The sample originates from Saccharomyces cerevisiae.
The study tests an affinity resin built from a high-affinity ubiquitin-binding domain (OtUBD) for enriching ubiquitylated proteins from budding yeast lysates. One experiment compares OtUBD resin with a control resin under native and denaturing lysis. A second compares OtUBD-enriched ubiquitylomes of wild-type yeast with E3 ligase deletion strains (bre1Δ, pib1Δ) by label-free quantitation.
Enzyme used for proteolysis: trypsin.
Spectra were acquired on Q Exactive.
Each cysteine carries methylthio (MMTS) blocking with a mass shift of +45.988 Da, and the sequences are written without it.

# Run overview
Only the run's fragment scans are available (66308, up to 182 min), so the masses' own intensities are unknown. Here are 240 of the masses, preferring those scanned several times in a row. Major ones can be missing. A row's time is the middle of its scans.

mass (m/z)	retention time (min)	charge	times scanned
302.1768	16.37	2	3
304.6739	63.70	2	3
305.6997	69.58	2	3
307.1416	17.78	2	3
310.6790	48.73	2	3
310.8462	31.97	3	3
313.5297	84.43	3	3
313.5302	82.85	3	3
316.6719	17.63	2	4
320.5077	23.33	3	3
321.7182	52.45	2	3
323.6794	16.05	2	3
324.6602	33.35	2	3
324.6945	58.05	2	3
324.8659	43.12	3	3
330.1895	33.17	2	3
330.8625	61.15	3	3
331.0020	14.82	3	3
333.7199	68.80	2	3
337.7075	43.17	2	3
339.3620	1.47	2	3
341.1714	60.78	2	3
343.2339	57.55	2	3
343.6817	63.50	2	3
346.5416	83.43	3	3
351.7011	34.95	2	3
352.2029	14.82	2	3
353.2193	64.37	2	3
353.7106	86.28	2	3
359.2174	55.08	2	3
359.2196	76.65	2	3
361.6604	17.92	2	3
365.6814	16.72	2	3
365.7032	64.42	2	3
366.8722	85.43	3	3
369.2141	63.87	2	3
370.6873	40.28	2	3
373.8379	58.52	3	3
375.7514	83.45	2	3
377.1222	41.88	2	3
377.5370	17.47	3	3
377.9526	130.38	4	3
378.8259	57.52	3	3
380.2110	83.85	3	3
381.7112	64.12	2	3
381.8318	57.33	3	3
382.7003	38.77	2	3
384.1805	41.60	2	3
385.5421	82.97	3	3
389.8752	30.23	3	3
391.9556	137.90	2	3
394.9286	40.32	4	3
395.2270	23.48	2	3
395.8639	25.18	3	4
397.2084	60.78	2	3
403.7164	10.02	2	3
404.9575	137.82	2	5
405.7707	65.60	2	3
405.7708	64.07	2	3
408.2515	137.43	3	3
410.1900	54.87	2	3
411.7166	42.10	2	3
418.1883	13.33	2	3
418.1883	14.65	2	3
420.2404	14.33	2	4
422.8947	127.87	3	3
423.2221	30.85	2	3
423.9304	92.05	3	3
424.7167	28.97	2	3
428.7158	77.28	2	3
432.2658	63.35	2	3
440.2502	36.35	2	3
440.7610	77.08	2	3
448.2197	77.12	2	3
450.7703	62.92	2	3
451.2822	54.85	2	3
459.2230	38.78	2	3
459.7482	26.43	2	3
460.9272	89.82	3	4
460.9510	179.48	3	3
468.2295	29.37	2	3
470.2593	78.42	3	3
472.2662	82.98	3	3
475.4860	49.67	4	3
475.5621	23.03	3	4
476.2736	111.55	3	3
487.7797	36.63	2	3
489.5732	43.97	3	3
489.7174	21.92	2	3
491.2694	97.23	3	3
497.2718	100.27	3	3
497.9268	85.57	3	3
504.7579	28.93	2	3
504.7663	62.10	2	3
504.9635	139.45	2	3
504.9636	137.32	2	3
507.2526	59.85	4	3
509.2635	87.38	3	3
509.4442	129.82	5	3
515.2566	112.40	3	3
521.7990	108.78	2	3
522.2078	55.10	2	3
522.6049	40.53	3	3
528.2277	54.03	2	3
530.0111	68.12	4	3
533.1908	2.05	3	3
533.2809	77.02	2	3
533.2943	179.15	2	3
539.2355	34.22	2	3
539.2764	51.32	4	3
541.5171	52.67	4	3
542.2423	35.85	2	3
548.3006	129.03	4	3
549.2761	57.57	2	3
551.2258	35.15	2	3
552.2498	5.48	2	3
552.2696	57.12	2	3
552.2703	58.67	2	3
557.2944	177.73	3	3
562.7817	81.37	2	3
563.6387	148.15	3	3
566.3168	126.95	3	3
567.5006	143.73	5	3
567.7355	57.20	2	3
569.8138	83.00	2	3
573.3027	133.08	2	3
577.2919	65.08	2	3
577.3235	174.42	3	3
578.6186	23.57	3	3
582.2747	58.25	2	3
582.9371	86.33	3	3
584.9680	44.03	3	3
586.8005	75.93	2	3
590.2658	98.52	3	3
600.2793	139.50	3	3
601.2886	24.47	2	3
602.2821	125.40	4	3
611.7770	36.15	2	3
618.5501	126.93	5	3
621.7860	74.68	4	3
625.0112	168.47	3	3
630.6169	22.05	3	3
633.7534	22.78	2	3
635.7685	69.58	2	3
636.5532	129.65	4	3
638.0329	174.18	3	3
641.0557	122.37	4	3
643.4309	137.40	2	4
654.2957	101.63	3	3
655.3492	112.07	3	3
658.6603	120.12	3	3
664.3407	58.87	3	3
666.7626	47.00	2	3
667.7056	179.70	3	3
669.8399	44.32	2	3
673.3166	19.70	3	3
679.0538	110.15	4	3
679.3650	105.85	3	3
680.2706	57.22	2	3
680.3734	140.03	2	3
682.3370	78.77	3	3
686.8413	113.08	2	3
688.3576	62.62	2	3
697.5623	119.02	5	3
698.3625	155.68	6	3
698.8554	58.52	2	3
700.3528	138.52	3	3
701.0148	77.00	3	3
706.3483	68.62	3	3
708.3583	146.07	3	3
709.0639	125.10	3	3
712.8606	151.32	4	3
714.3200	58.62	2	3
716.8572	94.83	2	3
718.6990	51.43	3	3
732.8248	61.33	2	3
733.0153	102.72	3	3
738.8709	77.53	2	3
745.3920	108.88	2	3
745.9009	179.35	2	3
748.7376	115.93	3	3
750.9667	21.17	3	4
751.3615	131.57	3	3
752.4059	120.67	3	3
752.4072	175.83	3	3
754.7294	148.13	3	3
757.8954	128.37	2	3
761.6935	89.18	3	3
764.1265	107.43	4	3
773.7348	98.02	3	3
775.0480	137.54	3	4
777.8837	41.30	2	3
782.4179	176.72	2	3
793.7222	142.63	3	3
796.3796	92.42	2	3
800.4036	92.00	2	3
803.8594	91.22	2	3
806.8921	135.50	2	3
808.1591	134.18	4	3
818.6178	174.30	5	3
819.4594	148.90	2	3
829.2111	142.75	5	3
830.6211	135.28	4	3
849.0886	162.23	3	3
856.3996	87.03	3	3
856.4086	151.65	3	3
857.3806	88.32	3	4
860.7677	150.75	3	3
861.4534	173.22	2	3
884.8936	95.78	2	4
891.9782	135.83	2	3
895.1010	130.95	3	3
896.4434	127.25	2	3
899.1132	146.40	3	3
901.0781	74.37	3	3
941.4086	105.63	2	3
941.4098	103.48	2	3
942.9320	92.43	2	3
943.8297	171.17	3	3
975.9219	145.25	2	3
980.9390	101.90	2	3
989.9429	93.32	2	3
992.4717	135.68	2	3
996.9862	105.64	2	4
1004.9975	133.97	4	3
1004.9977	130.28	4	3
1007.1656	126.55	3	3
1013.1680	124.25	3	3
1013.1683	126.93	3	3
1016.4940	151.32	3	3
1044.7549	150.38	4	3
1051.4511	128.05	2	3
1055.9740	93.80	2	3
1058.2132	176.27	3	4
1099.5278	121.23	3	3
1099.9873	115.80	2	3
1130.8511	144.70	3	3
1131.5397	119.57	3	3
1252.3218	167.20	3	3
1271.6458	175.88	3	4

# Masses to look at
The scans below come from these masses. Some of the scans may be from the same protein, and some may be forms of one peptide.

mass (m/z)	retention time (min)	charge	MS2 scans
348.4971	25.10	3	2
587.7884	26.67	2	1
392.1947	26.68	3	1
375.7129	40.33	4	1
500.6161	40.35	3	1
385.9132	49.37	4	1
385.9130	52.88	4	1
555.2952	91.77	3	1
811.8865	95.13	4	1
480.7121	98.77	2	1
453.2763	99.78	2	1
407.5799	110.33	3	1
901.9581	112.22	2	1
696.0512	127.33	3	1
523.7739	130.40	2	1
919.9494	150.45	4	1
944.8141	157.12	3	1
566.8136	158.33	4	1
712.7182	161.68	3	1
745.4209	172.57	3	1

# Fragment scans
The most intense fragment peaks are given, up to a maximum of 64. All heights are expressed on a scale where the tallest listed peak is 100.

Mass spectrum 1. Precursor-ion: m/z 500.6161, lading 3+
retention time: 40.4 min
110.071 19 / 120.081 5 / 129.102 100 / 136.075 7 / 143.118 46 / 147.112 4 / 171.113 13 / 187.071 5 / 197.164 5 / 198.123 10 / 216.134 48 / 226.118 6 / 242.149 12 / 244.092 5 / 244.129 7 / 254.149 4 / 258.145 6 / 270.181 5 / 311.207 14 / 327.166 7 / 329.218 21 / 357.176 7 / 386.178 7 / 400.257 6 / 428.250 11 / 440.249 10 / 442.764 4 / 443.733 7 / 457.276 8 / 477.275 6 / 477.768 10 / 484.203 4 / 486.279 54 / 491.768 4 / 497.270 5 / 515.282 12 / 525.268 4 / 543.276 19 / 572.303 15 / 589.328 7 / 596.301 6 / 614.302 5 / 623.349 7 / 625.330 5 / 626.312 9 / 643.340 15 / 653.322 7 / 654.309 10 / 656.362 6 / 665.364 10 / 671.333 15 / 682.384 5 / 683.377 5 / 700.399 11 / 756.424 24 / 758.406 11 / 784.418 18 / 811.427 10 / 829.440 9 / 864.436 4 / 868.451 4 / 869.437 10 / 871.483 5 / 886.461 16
Peaks accounted for: 147.11: y1, 623.35: y5, 665.36: y11^2, 171.11: b2, 129.10: y1-H2O, 258.15: y2-H2O, 656.36: y11-H2O^2, 143.12: a2, 110.07: H immonium
Proposed sequence: AVEQAHLKPHLEK (0.90)
From: Bile pigment transporter 1 (BPT1, P14772)

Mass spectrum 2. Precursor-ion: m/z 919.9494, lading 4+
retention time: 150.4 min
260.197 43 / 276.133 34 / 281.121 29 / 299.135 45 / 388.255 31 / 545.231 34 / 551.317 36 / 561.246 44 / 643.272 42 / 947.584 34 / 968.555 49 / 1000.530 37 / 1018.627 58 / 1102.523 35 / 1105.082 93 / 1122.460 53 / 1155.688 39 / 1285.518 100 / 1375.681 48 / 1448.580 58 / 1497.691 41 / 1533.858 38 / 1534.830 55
Peaks accounted for: 260.20: y2, 388.26: y3, 551.32: y4, 947.58: y8, 1018.63: y9, 1155.69: y10, 1533.86: y13, 1105.08: y19^2, 276.13: b2, 1122.46: b10-NH3, 561.25: b10-H2O^2, 1285.52: b11-NH3, 643.27: b11-NH3^2, 1448.58: b12-NH3, 281.12: int(PNS-H2O), 299.14: int(PNS)
Proposed sequence: QFPNQHGNSEYYPNSTYISQYHALGLLYQLK at M+3 (0.50); else QFPN(deam)QHGNSEYYPNSTYISQYHALGLLYQLK at M+2 (0.20); else QFPNQHGN(deam)SEYYPNSTYISQYHALGLLYQLK at M+2 (0.15); else something else (0.15)
From: Coatomer subunit gamma (SEC21, P32074)

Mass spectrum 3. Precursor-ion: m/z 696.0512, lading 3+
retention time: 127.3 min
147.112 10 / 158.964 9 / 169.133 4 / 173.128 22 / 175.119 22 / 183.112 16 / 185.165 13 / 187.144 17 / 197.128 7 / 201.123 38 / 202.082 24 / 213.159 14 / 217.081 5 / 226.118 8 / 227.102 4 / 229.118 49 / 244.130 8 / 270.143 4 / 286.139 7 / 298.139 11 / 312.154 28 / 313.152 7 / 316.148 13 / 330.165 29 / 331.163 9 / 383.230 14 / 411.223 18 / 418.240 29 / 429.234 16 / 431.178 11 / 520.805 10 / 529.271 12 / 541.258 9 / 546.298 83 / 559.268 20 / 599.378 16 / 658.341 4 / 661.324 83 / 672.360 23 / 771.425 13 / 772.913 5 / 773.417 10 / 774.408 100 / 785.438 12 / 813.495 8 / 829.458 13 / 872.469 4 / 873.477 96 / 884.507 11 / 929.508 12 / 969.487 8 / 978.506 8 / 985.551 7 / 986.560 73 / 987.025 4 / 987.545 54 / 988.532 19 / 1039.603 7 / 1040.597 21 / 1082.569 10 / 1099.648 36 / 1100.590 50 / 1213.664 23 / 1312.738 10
Peaks accounted for: 175.12: y1, 418.24: y4, 546.30: y5, 661.32: y6, 331.16: y6^2, 774.41: y7, 873.48: y8, 986.56: y9, 1099.65: y10, 772.91: y14^2, 829.46: y15^2, 929.51: y17^2, 987.03: y18^2, 229.12: b2, 330.17: b3, 429.23: b4, 1100.59: b10, 1213.66: b11, 1312.74: b12, 529.27: y5-NH3, 312.15: b3-H2O, 411.22: b4-H2O, 969.49: b9-H2O, 1082.57: b10-H2O, 201.12: a2, 185.17: int(VL-CO), 213.16: int(VL), 217.08: int(DT), 244.13: int(DK), 298.14: int(DTV-H2O), 316.15: int(DTV), 431.18: int(LDSD)
Proposed sequence: IDTVLDSDKIIVLDQGSVR (0.99)
From: Bile pigment transporter 1 (BPT1, P14772)

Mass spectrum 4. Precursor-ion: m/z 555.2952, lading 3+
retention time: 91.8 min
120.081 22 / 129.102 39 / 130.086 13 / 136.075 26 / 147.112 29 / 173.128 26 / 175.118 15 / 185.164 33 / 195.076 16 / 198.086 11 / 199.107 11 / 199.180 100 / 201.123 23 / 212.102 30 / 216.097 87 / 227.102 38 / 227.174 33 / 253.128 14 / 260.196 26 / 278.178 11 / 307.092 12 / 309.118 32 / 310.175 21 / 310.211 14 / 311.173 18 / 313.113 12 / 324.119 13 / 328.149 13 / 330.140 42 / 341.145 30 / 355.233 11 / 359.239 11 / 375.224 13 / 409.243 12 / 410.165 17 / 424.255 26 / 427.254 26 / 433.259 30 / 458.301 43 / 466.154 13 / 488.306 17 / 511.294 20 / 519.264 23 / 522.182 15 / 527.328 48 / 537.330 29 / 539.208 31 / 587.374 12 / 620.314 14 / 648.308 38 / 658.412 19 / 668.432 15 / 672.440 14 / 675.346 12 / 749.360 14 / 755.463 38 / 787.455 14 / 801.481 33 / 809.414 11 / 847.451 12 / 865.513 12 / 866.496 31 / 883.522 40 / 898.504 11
Peaks accounted for: 147.11: y1, 260.20: y2, 375.22: y3, 488.31: y4, 587.37: y5, 658.41: y6, 787.46: y7, 519.26: b4, 648.31: b5, 749.36: b6, 129.10: y1-H2O, 130.09: y1-NH3, 620.31: a5, 120.08: F immonium
Proposed sequence: RFTNETQEAVLDLK (0.99)
From: Coatomer subunit gamma (SEC21, P32074)

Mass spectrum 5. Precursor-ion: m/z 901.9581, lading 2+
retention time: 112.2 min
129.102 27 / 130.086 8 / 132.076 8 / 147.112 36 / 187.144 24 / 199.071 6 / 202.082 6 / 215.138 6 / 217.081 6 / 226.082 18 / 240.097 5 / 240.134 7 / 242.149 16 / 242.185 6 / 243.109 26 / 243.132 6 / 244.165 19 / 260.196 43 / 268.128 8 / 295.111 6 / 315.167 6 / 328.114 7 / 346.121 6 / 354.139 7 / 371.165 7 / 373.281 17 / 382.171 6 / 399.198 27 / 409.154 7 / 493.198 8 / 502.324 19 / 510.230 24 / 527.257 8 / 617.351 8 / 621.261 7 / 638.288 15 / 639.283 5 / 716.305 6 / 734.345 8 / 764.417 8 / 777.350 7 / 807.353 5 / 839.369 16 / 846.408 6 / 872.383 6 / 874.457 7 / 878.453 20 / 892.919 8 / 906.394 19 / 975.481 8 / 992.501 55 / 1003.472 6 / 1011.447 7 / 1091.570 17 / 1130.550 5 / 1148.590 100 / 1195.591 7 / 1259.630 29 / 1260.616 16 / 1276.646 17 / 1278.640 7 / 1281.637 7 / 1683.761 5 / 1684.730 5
Peaks accounted for: no assignments
Proposed sequence: no reliable match

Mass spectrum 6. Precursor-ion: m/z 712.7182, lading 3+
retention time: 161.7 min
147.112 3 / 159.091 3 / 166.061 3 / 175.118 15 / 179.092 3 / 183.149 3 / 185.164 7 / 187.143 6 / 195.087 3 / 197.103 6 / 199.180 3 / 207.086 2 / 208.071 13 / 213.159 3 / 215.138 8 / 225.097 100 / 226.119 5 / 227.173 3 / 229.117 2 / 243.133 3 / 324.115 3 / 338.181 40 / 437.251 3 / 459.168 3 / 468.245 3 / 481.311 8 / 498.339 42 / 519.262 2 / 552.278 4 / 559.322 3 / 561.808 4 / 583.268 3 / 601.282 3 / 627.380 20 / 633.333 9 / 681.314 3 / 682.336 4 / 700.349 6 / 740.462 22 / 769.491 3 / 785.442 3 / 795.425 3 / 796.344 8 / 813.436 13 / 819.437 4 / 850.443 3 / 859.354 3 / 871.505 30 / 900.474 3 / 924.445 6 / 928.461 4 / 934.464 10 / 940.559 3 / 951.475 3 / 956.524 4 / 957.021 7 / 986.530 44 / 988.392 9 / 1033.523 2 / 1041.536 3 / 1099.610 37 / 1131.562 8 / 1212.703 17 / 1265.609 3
Peaks accounted for: 175.12: y1, 498.34: y4, 627.38: y5, 740.46: y6, 871.51: y7, 986.53: y8, 1099.61: y9, 1212.70: y10, 850.44: y14^2, 956.52: y16^2, 225.10: b2, 338.18: b3, 437.25: b4, 552.28: b5, 681.31: b6, 796.34: b7, 924.45: b8, 519.26: b9^2, 481.31: y4-NH3, 207.09: b2-H2O, 197.10: a2, 185.16: int(IV-CO), 199.18: int(LL-CO), 213.16: int(IV), 215.14: int(LE-CO), 227.17: int(LL), 229.12: int(LD), 243.13: int(LE), 459.17: int(VDED), 957.02: y16^2 iso1
Proposed sequence: SHIVDEDKLLDMLEPLLR (0.99)
From: Adenylate kinase isoenzyme 6 homolog FAP7 (FAP7, Q12055)

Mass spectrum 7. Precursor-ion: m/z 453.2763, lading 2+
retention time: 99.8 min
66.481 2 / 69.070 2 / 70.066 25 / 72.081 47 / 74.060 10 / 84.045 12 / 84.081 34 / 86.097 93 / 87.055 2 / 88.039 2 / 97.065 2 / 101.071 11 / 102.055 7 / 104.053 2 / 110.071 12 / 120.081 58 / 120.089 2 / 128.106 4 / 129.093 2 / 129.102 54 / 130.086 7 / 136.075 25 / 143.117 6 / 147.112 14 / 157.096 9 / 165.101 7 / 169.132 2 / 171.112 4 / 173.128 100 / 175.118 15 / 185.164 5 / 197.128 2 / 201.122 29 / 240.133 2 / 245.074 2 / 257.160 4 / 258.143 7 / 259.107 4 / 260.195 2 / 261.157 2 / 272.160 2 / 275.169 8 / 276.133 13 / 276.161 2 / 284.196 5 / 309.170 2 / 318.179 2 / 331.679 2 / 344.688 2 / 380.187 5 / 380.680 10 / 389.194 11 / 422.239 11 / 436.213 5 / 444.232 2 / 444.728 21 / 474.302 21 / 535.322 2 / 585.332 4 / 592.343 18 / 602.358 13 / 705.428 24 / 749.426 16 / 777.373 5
Peaks accounted for: 147.11: y1, 275.17: y2, 422.24: y3, 535.32: y4, 592.34: y5, 705.43: y6, 201.12: b2, 129.10: y1-H2O, 130.09: y1-NH3, 257.16: y2-H2O, 258.14: y2-NH3, 74.06: a1, 173.13: a2, 143.12: int(IG-CO), 171.11: int(IG), 261.16: int(IF), 276.13: int(FQ), 284.20: int(IGI), 318.18: int(GIF), 72.08: V immonium, 84.05: Q-NH3 immonium, 84.08: K-NH3 immonium, 86.10: L/I immonium, 101.07: Q immonium, 120.08: F immonium
Proposed sequence: TVIGIFQK (0.99)
From: Phosphatidylinositol transfer protein SFH5 (SFH5, P47008)

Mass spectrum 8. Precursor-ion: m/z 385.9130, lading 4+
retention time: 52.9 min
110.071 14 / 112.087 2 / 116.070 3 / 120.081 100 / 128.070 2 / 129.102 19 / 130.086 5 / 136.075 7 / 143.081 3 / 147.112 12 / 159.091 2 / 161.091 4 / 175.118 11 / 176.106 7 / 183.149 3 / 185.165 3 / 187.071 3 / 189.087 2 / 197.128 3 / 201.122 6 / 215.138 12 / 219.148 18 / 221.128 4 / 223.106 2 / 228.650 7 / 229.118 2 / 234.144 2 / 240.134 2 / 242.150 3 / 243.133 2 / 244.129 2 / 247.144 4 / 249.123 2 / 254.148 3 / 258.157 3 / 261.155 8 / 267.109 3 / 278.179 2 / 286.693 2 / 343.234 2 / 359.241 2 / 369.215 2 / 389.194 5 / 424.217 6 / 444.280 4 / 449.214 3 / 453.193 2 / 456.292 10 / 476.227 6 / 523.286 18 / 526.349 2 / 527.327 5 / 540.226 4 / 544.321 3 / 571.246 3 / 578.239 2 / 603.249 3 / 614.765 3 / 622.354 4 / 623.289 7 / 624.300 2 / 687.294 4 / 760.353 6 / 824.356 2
Peaks accounted for: 175.12: y1, 453.19: y3, 540.23: y4, 687.29: y5, 824.36: y6, 603.25: y9^2, 249.12: b2, 389.19: y3-CH4SO, 476.23: y4-CH4SO, 760.35: y6-CH4SO, 571.25: y9-CH4SO^2, 221.13: a2, 110.07: H immonium, 112.09: R-NH3 immonium, 120.08: F immonium
Proposed sequence: FTSDEHHFSM(ox)MR (0.55); else FTSDEHHFSMM(ox)R (0.45)
From: CDP-diacylglycerol--serine O-phosphatidyltransferase (CHO1, P08456)

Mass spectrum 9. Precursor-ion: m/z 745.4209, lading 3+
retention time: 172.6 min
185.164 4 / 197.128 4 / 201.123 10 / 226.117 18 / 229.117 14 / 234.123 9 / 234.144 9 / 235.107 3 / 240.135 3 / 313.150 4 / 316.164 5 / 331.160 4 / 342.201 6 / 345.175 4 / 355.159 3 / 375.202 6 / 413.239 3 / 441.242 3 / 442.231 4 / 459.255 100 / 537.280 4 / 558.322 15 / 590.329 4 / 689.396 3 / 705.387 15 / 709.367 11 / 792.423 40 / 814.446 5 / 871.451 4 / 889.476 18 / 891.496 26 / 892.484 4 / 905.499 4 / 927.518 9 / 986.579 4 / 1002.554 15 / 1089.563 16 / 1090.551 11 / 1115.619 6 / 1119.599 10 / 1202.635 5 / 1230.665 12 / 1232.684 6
Peaks accounted for: 234.14: y2, 459.26: y4, 558.32: y5, 705.39: y6, 792.42: y7, 891.50: y8, 1119.60: y10, 1232.68: y11, 590.33: b5, 689.40: b6, 889.48: b8, 1002.55: b9, 1230.67: b11, 345.18: y3-NH3, 441.24: y4-H2O, 442.23: y4-NH3, 814.45: y15-NH3^2, 197.13: int(VP), 201.12: int(SI), 226.12: int(PQ), 229.12: int(VE), 235.11: int(SF), 313.15: int(PQS), 342.20: int(IVE), 413.24: int(IVEA)
Proposed sequence: FKNSIVEALIDIVSFVPQSK (0.99)
From: Coatomer subunit gamma (SEC21, P32074)

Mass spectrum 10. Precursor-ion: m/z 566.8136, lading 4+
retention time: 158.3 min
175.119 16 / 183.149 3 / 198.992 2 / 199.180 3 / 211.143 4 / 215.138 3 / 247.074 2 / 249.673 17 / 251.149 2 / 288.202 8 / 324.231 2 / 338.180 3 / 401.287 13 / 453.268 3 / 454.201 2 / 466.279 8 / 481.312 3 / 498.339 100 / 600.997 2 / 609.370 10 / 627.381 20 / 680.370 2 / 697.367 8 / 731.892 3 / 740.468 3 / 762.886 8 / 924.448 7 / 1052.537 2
Compared with scan 6, this peptide measures about 128.09 Da heavier. The peaks in common include scan 6's y1, y4, y5 and y6. Shifted by that mass: scan 6's b3 to 466.28 (b4 here), b5 to 680.37 (b6 here), b7 to 924.45 (b8 here), b8 to 1052.54 (b9 here).
Peaks accounted for: 175.12: y1, 288.20: y2, 401.29: y3, 498.34: y4, 249.67: y4^2, 627.38: y5, 740.47: y6, 466.28: b4, 680.37: b6, 924.45: b8, 1052.54: b9, 697.37: b12^2, 762.89: b13^2, 481.31: y4-NH3, 609.37: y5-H2O, 183.15: int(PL-CO), 211.14: int(PL), 247.07: int(DM), 251.15: int(HI), 338.18: int(SHI), 453.27: int(LEPL)
Proposed sequence: KSHIVDEDKLLDMLEPLLR (0.99)
From: Adenylate kinase isoenzyme 6 homolog FAP7 (FAP7, Q12055)

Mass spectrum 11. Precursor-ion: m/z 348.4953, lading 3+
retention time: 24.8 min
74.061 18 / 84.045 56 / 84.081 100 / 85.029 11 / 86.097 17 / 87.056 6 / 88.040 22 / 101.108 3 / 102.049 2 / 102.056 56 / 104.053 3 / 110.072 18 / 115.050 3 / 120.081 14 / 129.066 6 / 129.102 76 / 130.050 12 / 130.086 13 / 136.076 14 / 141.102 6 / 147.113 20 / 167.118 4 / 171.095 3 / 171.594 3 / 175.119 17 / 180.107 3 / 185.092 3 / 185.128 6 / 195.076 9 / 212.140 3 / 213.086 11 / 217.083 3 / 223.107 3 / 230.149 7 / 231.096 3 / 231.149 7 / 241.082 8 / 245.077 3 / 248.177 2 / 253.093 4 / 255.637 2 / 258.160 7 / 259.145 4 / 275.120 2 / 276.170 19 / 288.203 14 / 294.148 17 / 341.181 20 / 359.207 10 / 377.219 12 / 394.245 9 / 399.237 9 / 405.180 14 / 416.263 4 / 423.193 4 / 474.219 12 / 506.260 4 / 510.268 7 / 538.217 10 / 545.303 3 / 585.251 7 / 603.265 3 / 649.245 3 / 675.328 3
Peaks accounted for: 147.11: y1, 74.06: y1^2, 294.15: y2, 423.19: y3, 538.22: y4, 276.17: b2, 377.22: b3, 506.26: b4, 129.10: y1-H2O, 130.09: y1-NH3, 230.15: y2-CH4SO, 405.18: y3-H2O, 474.22: y4-CH4SO, 603.27: y5-CH4SO, 649.25: y5-H2O, 258.16: b2-H2O, 259.15: b2-NH3, 359.21: b3-H2O, 180.11: b3-H2O^2, 101.11: a1, 248.18: a2, 84.05: E-H2O immonium, 84.08: K-NH3 immonium, 88.04: D immonium, 102.06: E immonium, 104.05: M immonium, 120.08: F immonium
Proposed sequence: KFTEDEM(ox)K (0.99)
From: Coatomer subunit gamma (SEC21, P32074)

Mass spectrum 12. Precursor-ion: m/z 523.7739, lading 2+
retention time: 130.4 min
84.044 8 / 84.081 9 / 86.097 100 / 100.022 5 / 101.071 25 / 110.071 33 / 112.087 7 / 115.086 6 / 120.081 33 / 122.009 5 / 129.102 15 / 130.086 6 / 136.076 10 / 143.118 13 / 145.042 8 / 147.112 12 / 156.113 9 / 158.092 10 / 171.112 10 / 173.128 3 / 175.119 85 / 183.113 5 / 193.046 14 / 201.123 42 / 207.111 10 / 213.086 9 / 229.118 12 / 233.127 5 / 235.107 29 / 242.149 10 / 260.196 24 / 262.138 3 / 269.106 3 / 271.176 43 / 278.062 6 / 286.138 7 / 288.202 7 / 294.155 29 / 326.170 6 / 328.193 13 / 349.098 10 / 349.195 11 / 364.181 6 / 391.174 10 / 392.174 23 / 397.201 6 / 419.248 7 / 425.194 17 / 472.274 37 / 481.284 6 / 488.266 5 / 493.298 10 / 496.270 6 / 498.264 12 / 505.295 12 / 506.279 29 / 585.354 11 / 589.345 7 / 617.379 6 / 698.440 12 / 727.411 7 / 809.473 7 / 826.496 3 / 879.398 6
Peaks accounted for: 147.11: y1, 260.20: y2, 472.27: y4, 585.35: y5, 698.44: y6, 826.50: y7, 349.10: b3, 129.10: y1-H2O, 130.09: y1-NH3, 809.47: y7-NH3, 193.05: a2, 326.17: int(LPD), 84.04: Q-NH3 immonium, 84.08: K-NH3 immonium, 86.10: L/I immonium, 101.07: Q immonium
Proposed sequence: ACQLLPDLK (0.99)
From: Bile pigment transporter 1 (BPT1, P14772)

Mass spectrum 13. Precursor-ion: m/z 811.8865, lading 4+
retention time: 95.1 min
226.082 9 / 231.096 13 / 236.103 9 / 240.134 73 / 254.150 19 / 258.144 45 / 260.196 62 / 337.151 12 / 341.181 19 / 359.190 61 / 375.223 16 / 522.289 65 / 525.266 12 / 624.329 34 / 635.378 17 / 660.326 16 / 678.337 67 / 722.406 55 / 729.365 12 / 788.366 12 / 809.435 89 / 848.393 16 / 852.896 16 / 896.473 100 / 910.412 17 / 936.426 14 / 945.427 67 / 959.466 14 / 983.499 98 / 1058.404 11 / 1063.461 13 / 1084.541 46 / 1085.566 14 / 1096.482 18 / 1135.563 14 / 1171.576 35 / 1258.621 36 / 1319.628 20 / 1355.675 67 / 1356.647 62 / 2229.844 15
Peaks accounted for: 260.20: y2, 375.22: y3, 522.29: y4, 635.38: y5, 722.41: y6, 809.44: y7, 896.47: y8, 983.50: y9, 1084.54: y10, 1171.58: y11, 1258.62: y12, 1355.68: y13, 678.34: y13^2, 258.14: b2, 359.19: b3, 729.37: b7, 959.47: b9, 788.37: b14^2, 852.90: b15^2, 945.43: b17^2, 240.13: b2-H2O, 341.18: b3-H2O, 525.27: b5-H2O, 624.33: b6-H2O, 936.43: b17-H2O^2, 231.10: int(ET)
Proposed sequence: EKTPSVSETKTEEEENAPSSTSSSSIFDIK (0.99)
From: DNA topoisomerase 2 (TOP2, P06786)

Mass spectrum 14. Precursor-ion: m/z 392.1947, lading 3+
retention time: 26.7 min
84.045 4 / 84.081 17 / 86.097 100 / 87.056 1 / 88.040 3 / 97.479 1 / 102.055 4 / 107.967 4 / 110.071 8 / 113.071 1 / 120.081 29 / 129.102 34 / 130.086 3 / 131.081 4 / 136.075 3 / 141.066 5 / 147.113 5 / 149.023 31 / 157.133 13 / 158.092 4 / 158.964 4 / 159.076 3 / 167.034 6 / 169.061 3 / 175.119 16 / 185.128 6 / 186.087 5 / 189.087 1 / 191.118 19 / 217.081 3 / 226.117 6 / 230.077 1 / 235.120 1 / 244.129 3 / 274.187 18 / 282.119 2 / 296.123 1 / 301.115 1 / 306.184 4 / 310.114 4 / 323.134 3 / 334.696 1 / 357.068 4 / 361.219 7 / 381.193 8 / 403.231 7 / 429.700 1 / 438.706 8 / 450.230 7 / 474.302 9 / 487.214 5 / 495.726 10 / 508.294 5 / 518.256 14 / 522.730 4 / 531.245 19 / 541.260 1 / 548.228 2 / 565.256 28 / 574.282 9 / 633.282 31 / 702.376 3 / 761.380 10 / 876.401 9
Peaks accounted for: 175.12: y1, 274.19: y2, 403.23: y3, 518.26: y4, 633.28: y5, 761.38: y6, 381.19: y6^2, 876.40: y7, 438.71: y7^2, 495.73: y8^2, 531.25: y9^2, 185.13: b2, 158.09: y1-NH3, 429.70: y7-H2O^2, 487.21: y8-NH3^2, 522.73: y9-NH3^2, 157.13: a2, 186.09: int(AN), 230.08: int(ND), 244.13: int(DK), 301.12: int(AND), 84.05: E-H2O immonium, 84.08: K-NH3 immonium, 86.10: L/I immonium, 87.06: N immonium, 88.04: D immonium, 102.06: E immonium
Proposed sequence: IANDKDDEVR (0.99)
From: Coatomer subunit gamma (SEC21, P32074)

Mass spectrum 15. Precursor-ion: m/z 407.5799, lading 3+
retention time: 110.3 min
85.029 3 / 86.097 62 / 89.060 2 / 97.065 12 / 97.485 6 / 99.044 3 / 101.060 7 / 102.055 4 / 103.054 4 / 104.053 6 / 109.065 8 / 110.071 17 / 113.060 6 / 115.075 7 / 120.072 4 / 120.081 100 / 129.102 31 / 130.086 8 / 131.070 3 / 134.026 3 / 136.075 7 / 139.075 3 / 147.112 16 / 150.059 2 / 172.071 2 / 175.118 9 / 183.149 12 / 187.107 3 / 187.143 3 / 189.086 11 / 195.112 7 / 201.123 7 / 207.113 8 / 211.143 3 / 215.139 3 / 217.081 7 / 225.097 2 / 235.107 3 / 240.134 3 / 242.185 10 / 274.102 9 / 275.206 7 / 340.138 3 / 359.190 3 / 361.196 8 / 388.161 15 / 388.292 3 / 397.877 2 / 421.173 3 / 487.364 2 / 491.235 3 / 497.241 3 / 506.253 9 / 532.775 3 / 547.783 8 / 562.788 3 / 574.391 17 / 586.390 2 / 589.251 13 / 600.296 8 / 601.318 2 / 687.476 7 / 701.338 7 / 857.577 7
Peaks accounted for: 147.11: y1, 275.21: y2, 388.29: y3, 487.36: y4, 574.39: y5, 687.48: y6, 857.58: y8, 235.11: b2, 421.17: b4, 129.10: y1-H2O, 130.09: y1-NH3, 207.11: a2, 187.11: int(SV), 189.09: int(SE-CO), 201.12: int(LS), 217.08: int(SE), 242.19: int(IK), 274.10: int(SEG), 86.10: L/I immonium, 102.06: E immonium, 120.08: F immonium
Proposed sequence: FSEGLLSVIKK (0.99)
From: Serine/threonine-protein kinase ENV7 (ENV7, Q12003)

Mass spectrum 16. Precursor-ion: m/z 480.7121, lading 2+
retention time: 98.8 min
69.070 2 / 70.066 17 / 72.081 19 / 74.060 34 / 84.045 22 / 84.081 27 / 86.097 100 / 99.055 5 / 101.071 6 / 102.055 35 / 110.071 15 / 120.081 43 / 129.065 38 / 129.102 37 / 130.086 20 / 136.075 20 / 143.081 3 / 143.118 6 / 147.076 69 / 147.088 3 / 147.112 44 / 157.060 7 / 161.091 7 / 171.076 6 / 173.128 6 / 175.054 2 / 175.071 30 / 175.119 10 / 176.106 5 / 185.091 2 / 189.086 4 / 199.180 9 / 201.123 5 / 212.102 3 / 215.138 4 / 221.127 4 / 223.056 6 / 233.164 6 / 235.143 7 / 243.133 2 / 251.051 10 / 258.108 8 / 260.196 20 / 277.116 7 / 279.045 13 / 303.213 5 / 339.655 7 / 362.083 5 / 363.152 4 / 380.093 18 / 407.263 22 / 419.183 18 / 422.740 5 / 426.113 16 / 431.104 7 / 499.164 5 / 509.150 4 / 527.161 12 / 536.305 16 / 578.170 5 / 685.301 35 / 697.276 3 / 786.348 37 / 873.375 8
Peaks accounted for: 147.11: y1, 260.20: y2, 407.26: y3, 536.31: y4, 685.30: y5, 786.35: y6, 873.38: y7, 175.07: b2, 129.10: y1-H2O, 130.09: y1-NH3, 157.06: b2-H2O, 258.11: b3-H2O, 147.08: a2, 161.09: int(ST-CO), 171.08: int(ST-H2O), 189.09: int(ST), 223.06: int(TC-CO), 251.05: int(TC), 277.12: int(EF), 279.05: int(CE), 362.08: int(TCE-H2O), 380.09: int(TCE), 426.11: int(CEF), 527.16: int(TCEF), 74.06: T immonium, 84.05: E-H2O immonium, 84.08: K-NH3 immonium, 86.10: L/I immonium, 102.06: E immonium, 120.08: F immonium
Proposed sequence: SSTCEFLK (0.99)
From: Adenylate kinase isoenzyme 6 homolog FAP7 (FAP7, Q12055)

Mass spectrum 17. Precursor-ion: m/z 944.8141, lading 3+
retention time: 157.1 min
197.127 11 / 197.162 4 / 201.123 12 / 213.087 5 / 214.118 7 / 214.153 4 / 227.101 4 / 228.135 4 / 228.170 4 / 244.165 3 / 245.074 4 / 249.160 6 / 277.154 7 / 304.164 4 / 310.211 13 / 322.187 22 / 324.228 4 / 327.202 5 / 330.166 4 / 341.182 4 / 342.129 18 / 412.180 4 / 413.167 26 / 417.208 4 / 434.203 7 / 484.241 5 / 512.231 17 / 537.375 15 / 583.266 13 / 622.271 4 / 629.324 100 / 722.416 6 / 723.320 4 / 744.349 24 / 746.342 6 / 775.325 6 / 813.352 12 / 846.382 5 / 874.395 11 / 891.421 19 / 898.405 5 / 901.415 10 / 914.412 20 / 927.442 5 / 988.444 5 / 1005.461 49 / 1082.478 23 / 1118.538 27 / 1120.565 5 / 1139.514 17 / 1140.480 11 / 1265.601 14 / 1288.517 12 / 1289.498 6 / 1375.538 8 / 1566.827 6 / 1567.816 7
Peaks accounted for: no assignments
Proposed sequence: unidentified

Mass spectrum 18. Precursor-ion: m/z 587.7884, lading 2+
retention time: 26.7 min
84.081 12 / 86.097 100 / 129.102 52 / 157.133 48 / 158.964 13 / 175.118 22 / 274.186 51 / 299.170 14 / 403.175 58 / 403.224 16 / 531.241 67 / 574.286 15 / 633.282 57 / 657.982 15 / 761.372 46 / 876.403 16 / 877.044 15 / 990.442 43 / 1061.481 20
The same neutral mass as scan 14, in a different charge state and at about the same time. Recurring here: scan 14's y1, y2, y3, y5, y6, y7 and y9^2.
Peaks accounted for: 175.12: y1, 274.19: y2, 403.22: y3, 633.28: y5, 761.37: y6, 876.40: y7, 990.44: y8, 1061.48: y9, 531.24: y9^2, 299.17: b3, 157.13: a2, 84.08: K-NH3 immonium, 86.10: L/I immonium
Proposed sequence: IANDKDDEVR (0.99)
From: Coatomer subunit gamma (SEC21, P32074)

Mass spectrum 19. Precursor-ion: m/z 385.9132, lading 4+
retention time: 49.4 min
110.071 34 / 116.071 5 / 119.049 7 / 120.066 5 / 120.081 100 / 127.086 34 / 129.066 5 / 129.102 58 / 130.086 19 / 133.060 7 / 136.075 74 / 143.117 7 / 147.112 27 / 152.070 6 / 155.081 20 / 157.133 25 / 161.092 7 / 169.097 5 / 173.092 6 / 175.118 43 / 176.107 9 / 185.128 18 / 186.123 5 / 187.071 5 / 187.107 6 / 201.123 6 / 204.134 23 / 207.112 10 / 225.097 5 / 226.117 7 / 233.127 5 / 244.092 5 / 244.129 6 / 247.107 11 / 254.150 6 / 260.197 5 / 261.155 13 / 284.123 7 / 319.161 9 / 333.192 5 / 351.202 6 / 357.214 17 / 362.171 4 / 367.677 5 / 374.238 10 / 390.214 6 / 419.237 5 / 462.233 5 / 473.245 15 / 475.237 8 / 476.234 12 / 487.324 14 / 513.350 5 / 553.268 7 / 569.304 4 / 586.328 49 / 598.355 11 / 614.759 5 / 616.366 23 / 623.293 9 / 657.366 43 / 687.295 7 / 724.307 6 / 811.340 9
Peaks accounted for: 175.12: y1, 687.30: y5, 623.29: y5-CH4SO, 110.07: H immonium, 120.08: F immonium
Proposed sequence: FTSDEHHFSM(ox)MR (0.40); else FTSDEHHFSMM(ox)R (0.20); else something else (0.40)
From: CDP-diacylglycerol--serine O-phosphatidyltransferase (CHO1, P08456), if the peptide is right
Likely interfering peptide: GPELLNK, 2+, precursor 385.72. Ions: 147.11: y1, 155.08: b2, 261.16: y2, 284.12: b3, 374.24: y3, 487.32: y4, 616.37: y5

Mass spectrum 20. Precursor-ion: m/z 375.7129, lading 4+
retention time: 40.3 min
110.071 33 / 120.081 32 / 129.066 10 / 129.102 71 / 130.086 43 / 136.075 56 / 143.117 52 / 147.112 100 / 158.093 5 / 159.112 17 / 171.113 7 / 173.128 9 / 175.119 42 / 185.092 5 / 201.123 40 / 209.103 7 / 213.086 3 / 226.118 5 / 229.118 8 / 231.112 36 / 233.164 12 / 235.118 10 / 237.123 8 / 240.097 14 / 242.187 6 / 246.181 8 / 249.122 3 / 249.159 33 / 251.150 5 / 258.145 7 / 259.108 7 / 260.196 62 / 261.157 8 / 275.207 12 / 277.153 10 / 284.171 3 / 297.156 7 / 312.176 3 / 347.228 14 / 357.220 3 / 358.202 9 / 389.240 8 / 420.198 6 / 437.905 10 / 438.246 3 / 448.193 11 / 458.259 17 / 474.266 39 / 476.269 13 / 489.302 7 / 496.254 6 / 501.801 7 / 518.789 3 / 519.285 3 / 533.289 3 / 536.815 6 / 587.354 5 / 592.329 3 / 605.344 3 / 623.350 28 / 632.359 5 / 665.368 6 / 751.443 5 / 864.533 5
Same neutral mass as scan 1, in a different charge state and at about the same time. The peaks in common include scan 1's b2, y1, y5 and y11^2.
Peaks accounted for: 147.11: y1, 389.24: y3, 623.35: y5, 312.18: y5^2, 751.44: y6, 251.15: y6^3, 864.53: y7, 536.82: y9^2, 665.37: y11^2, 171.11: b2, 129.10: y1-H2O, 130.09: y1-NH3, 258.15: y2-H2O, 605.34: y5-H2O, 592.33: y10-NH3^2, 143.12: a2, 110.07: H immonium
Proposed sequence: AVEQAHLKPHLEK (0.99)
From: Bile pigment transporter 1 (BPT1, P14772)

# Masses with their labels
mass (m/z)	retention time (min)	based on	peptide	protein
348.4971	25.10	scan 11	KFTEDEM(ox)K	SEC21
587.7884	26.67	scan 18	IANDKDDEVR	SEC21
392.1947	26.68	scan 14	IANDKDDEVR	SEC21
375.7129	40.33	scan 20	AVEQAHLKPHLEK	BPT1
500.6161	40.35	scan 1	AVEQAHLKPHLEK	BPT1
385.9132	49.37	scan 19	FTSDEHHFSM(ox)MR (only a guess)	CHO1, if the peptide is right
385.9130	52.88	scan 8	FTSDEHHFSM(ox)MR (site uncertain)	CHO1
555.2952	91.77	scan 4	RFTNETQEAVLDLK	SEC21
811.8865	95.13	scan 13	EKTPSVSETKTEEEENAPSSTSSSSIFDIK	TOP2
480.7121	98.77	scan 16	SSTCEFLK	FAP7
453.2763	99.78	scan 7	TVIGIFQK	SFH5
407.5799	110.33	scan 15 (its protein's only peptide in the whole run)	FSEGLLSVIKK	ENV7 (rests on one peptide)
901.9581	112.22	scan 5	unknown	-
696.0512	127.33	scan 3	IDTVLDSDKIIVLDQGSVR	BPT1
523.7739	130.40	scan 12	ACQLLPDLK	BPT1
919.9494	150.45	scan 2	QFPNQHGNSEYYPNSTYISQYHALGLLYQLK at M+3 (uncertain)	SEC21
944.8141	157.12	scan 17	unknown	-
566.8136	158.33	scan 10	KSHIVDEDKLLDMLEPLLR	FAP7
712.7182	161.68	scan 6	SHIVDEDKLLDMLEPLLR	FAP7
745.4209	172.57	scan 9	FKNSIVEALIDIVSFVPQSK	SEC21

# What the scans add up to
- Scans 1, 3, 12 and 20: 3 peptides of Bile pigment transporter 1 (BPT1, P14772). These scans cover residues 745-753, 1411-1423 and 1514-1532 of its 1559 residues.
- Scans 2, 4, 9, 11, 14 and 18: 5 peptides of Coatomer subunit gamma (SEC21, P32074). These scans cover residues 173-217, 432-451, 537-546 and 608-615 of its 935 residues.
- Scans 6, 10 and 16: 3 peptides of Adenylate kinase isoenzyme 6 homolog FAP7 (FAP7, Q12055). These scans cover residues 21-28 and 57-75 of its 197 residues.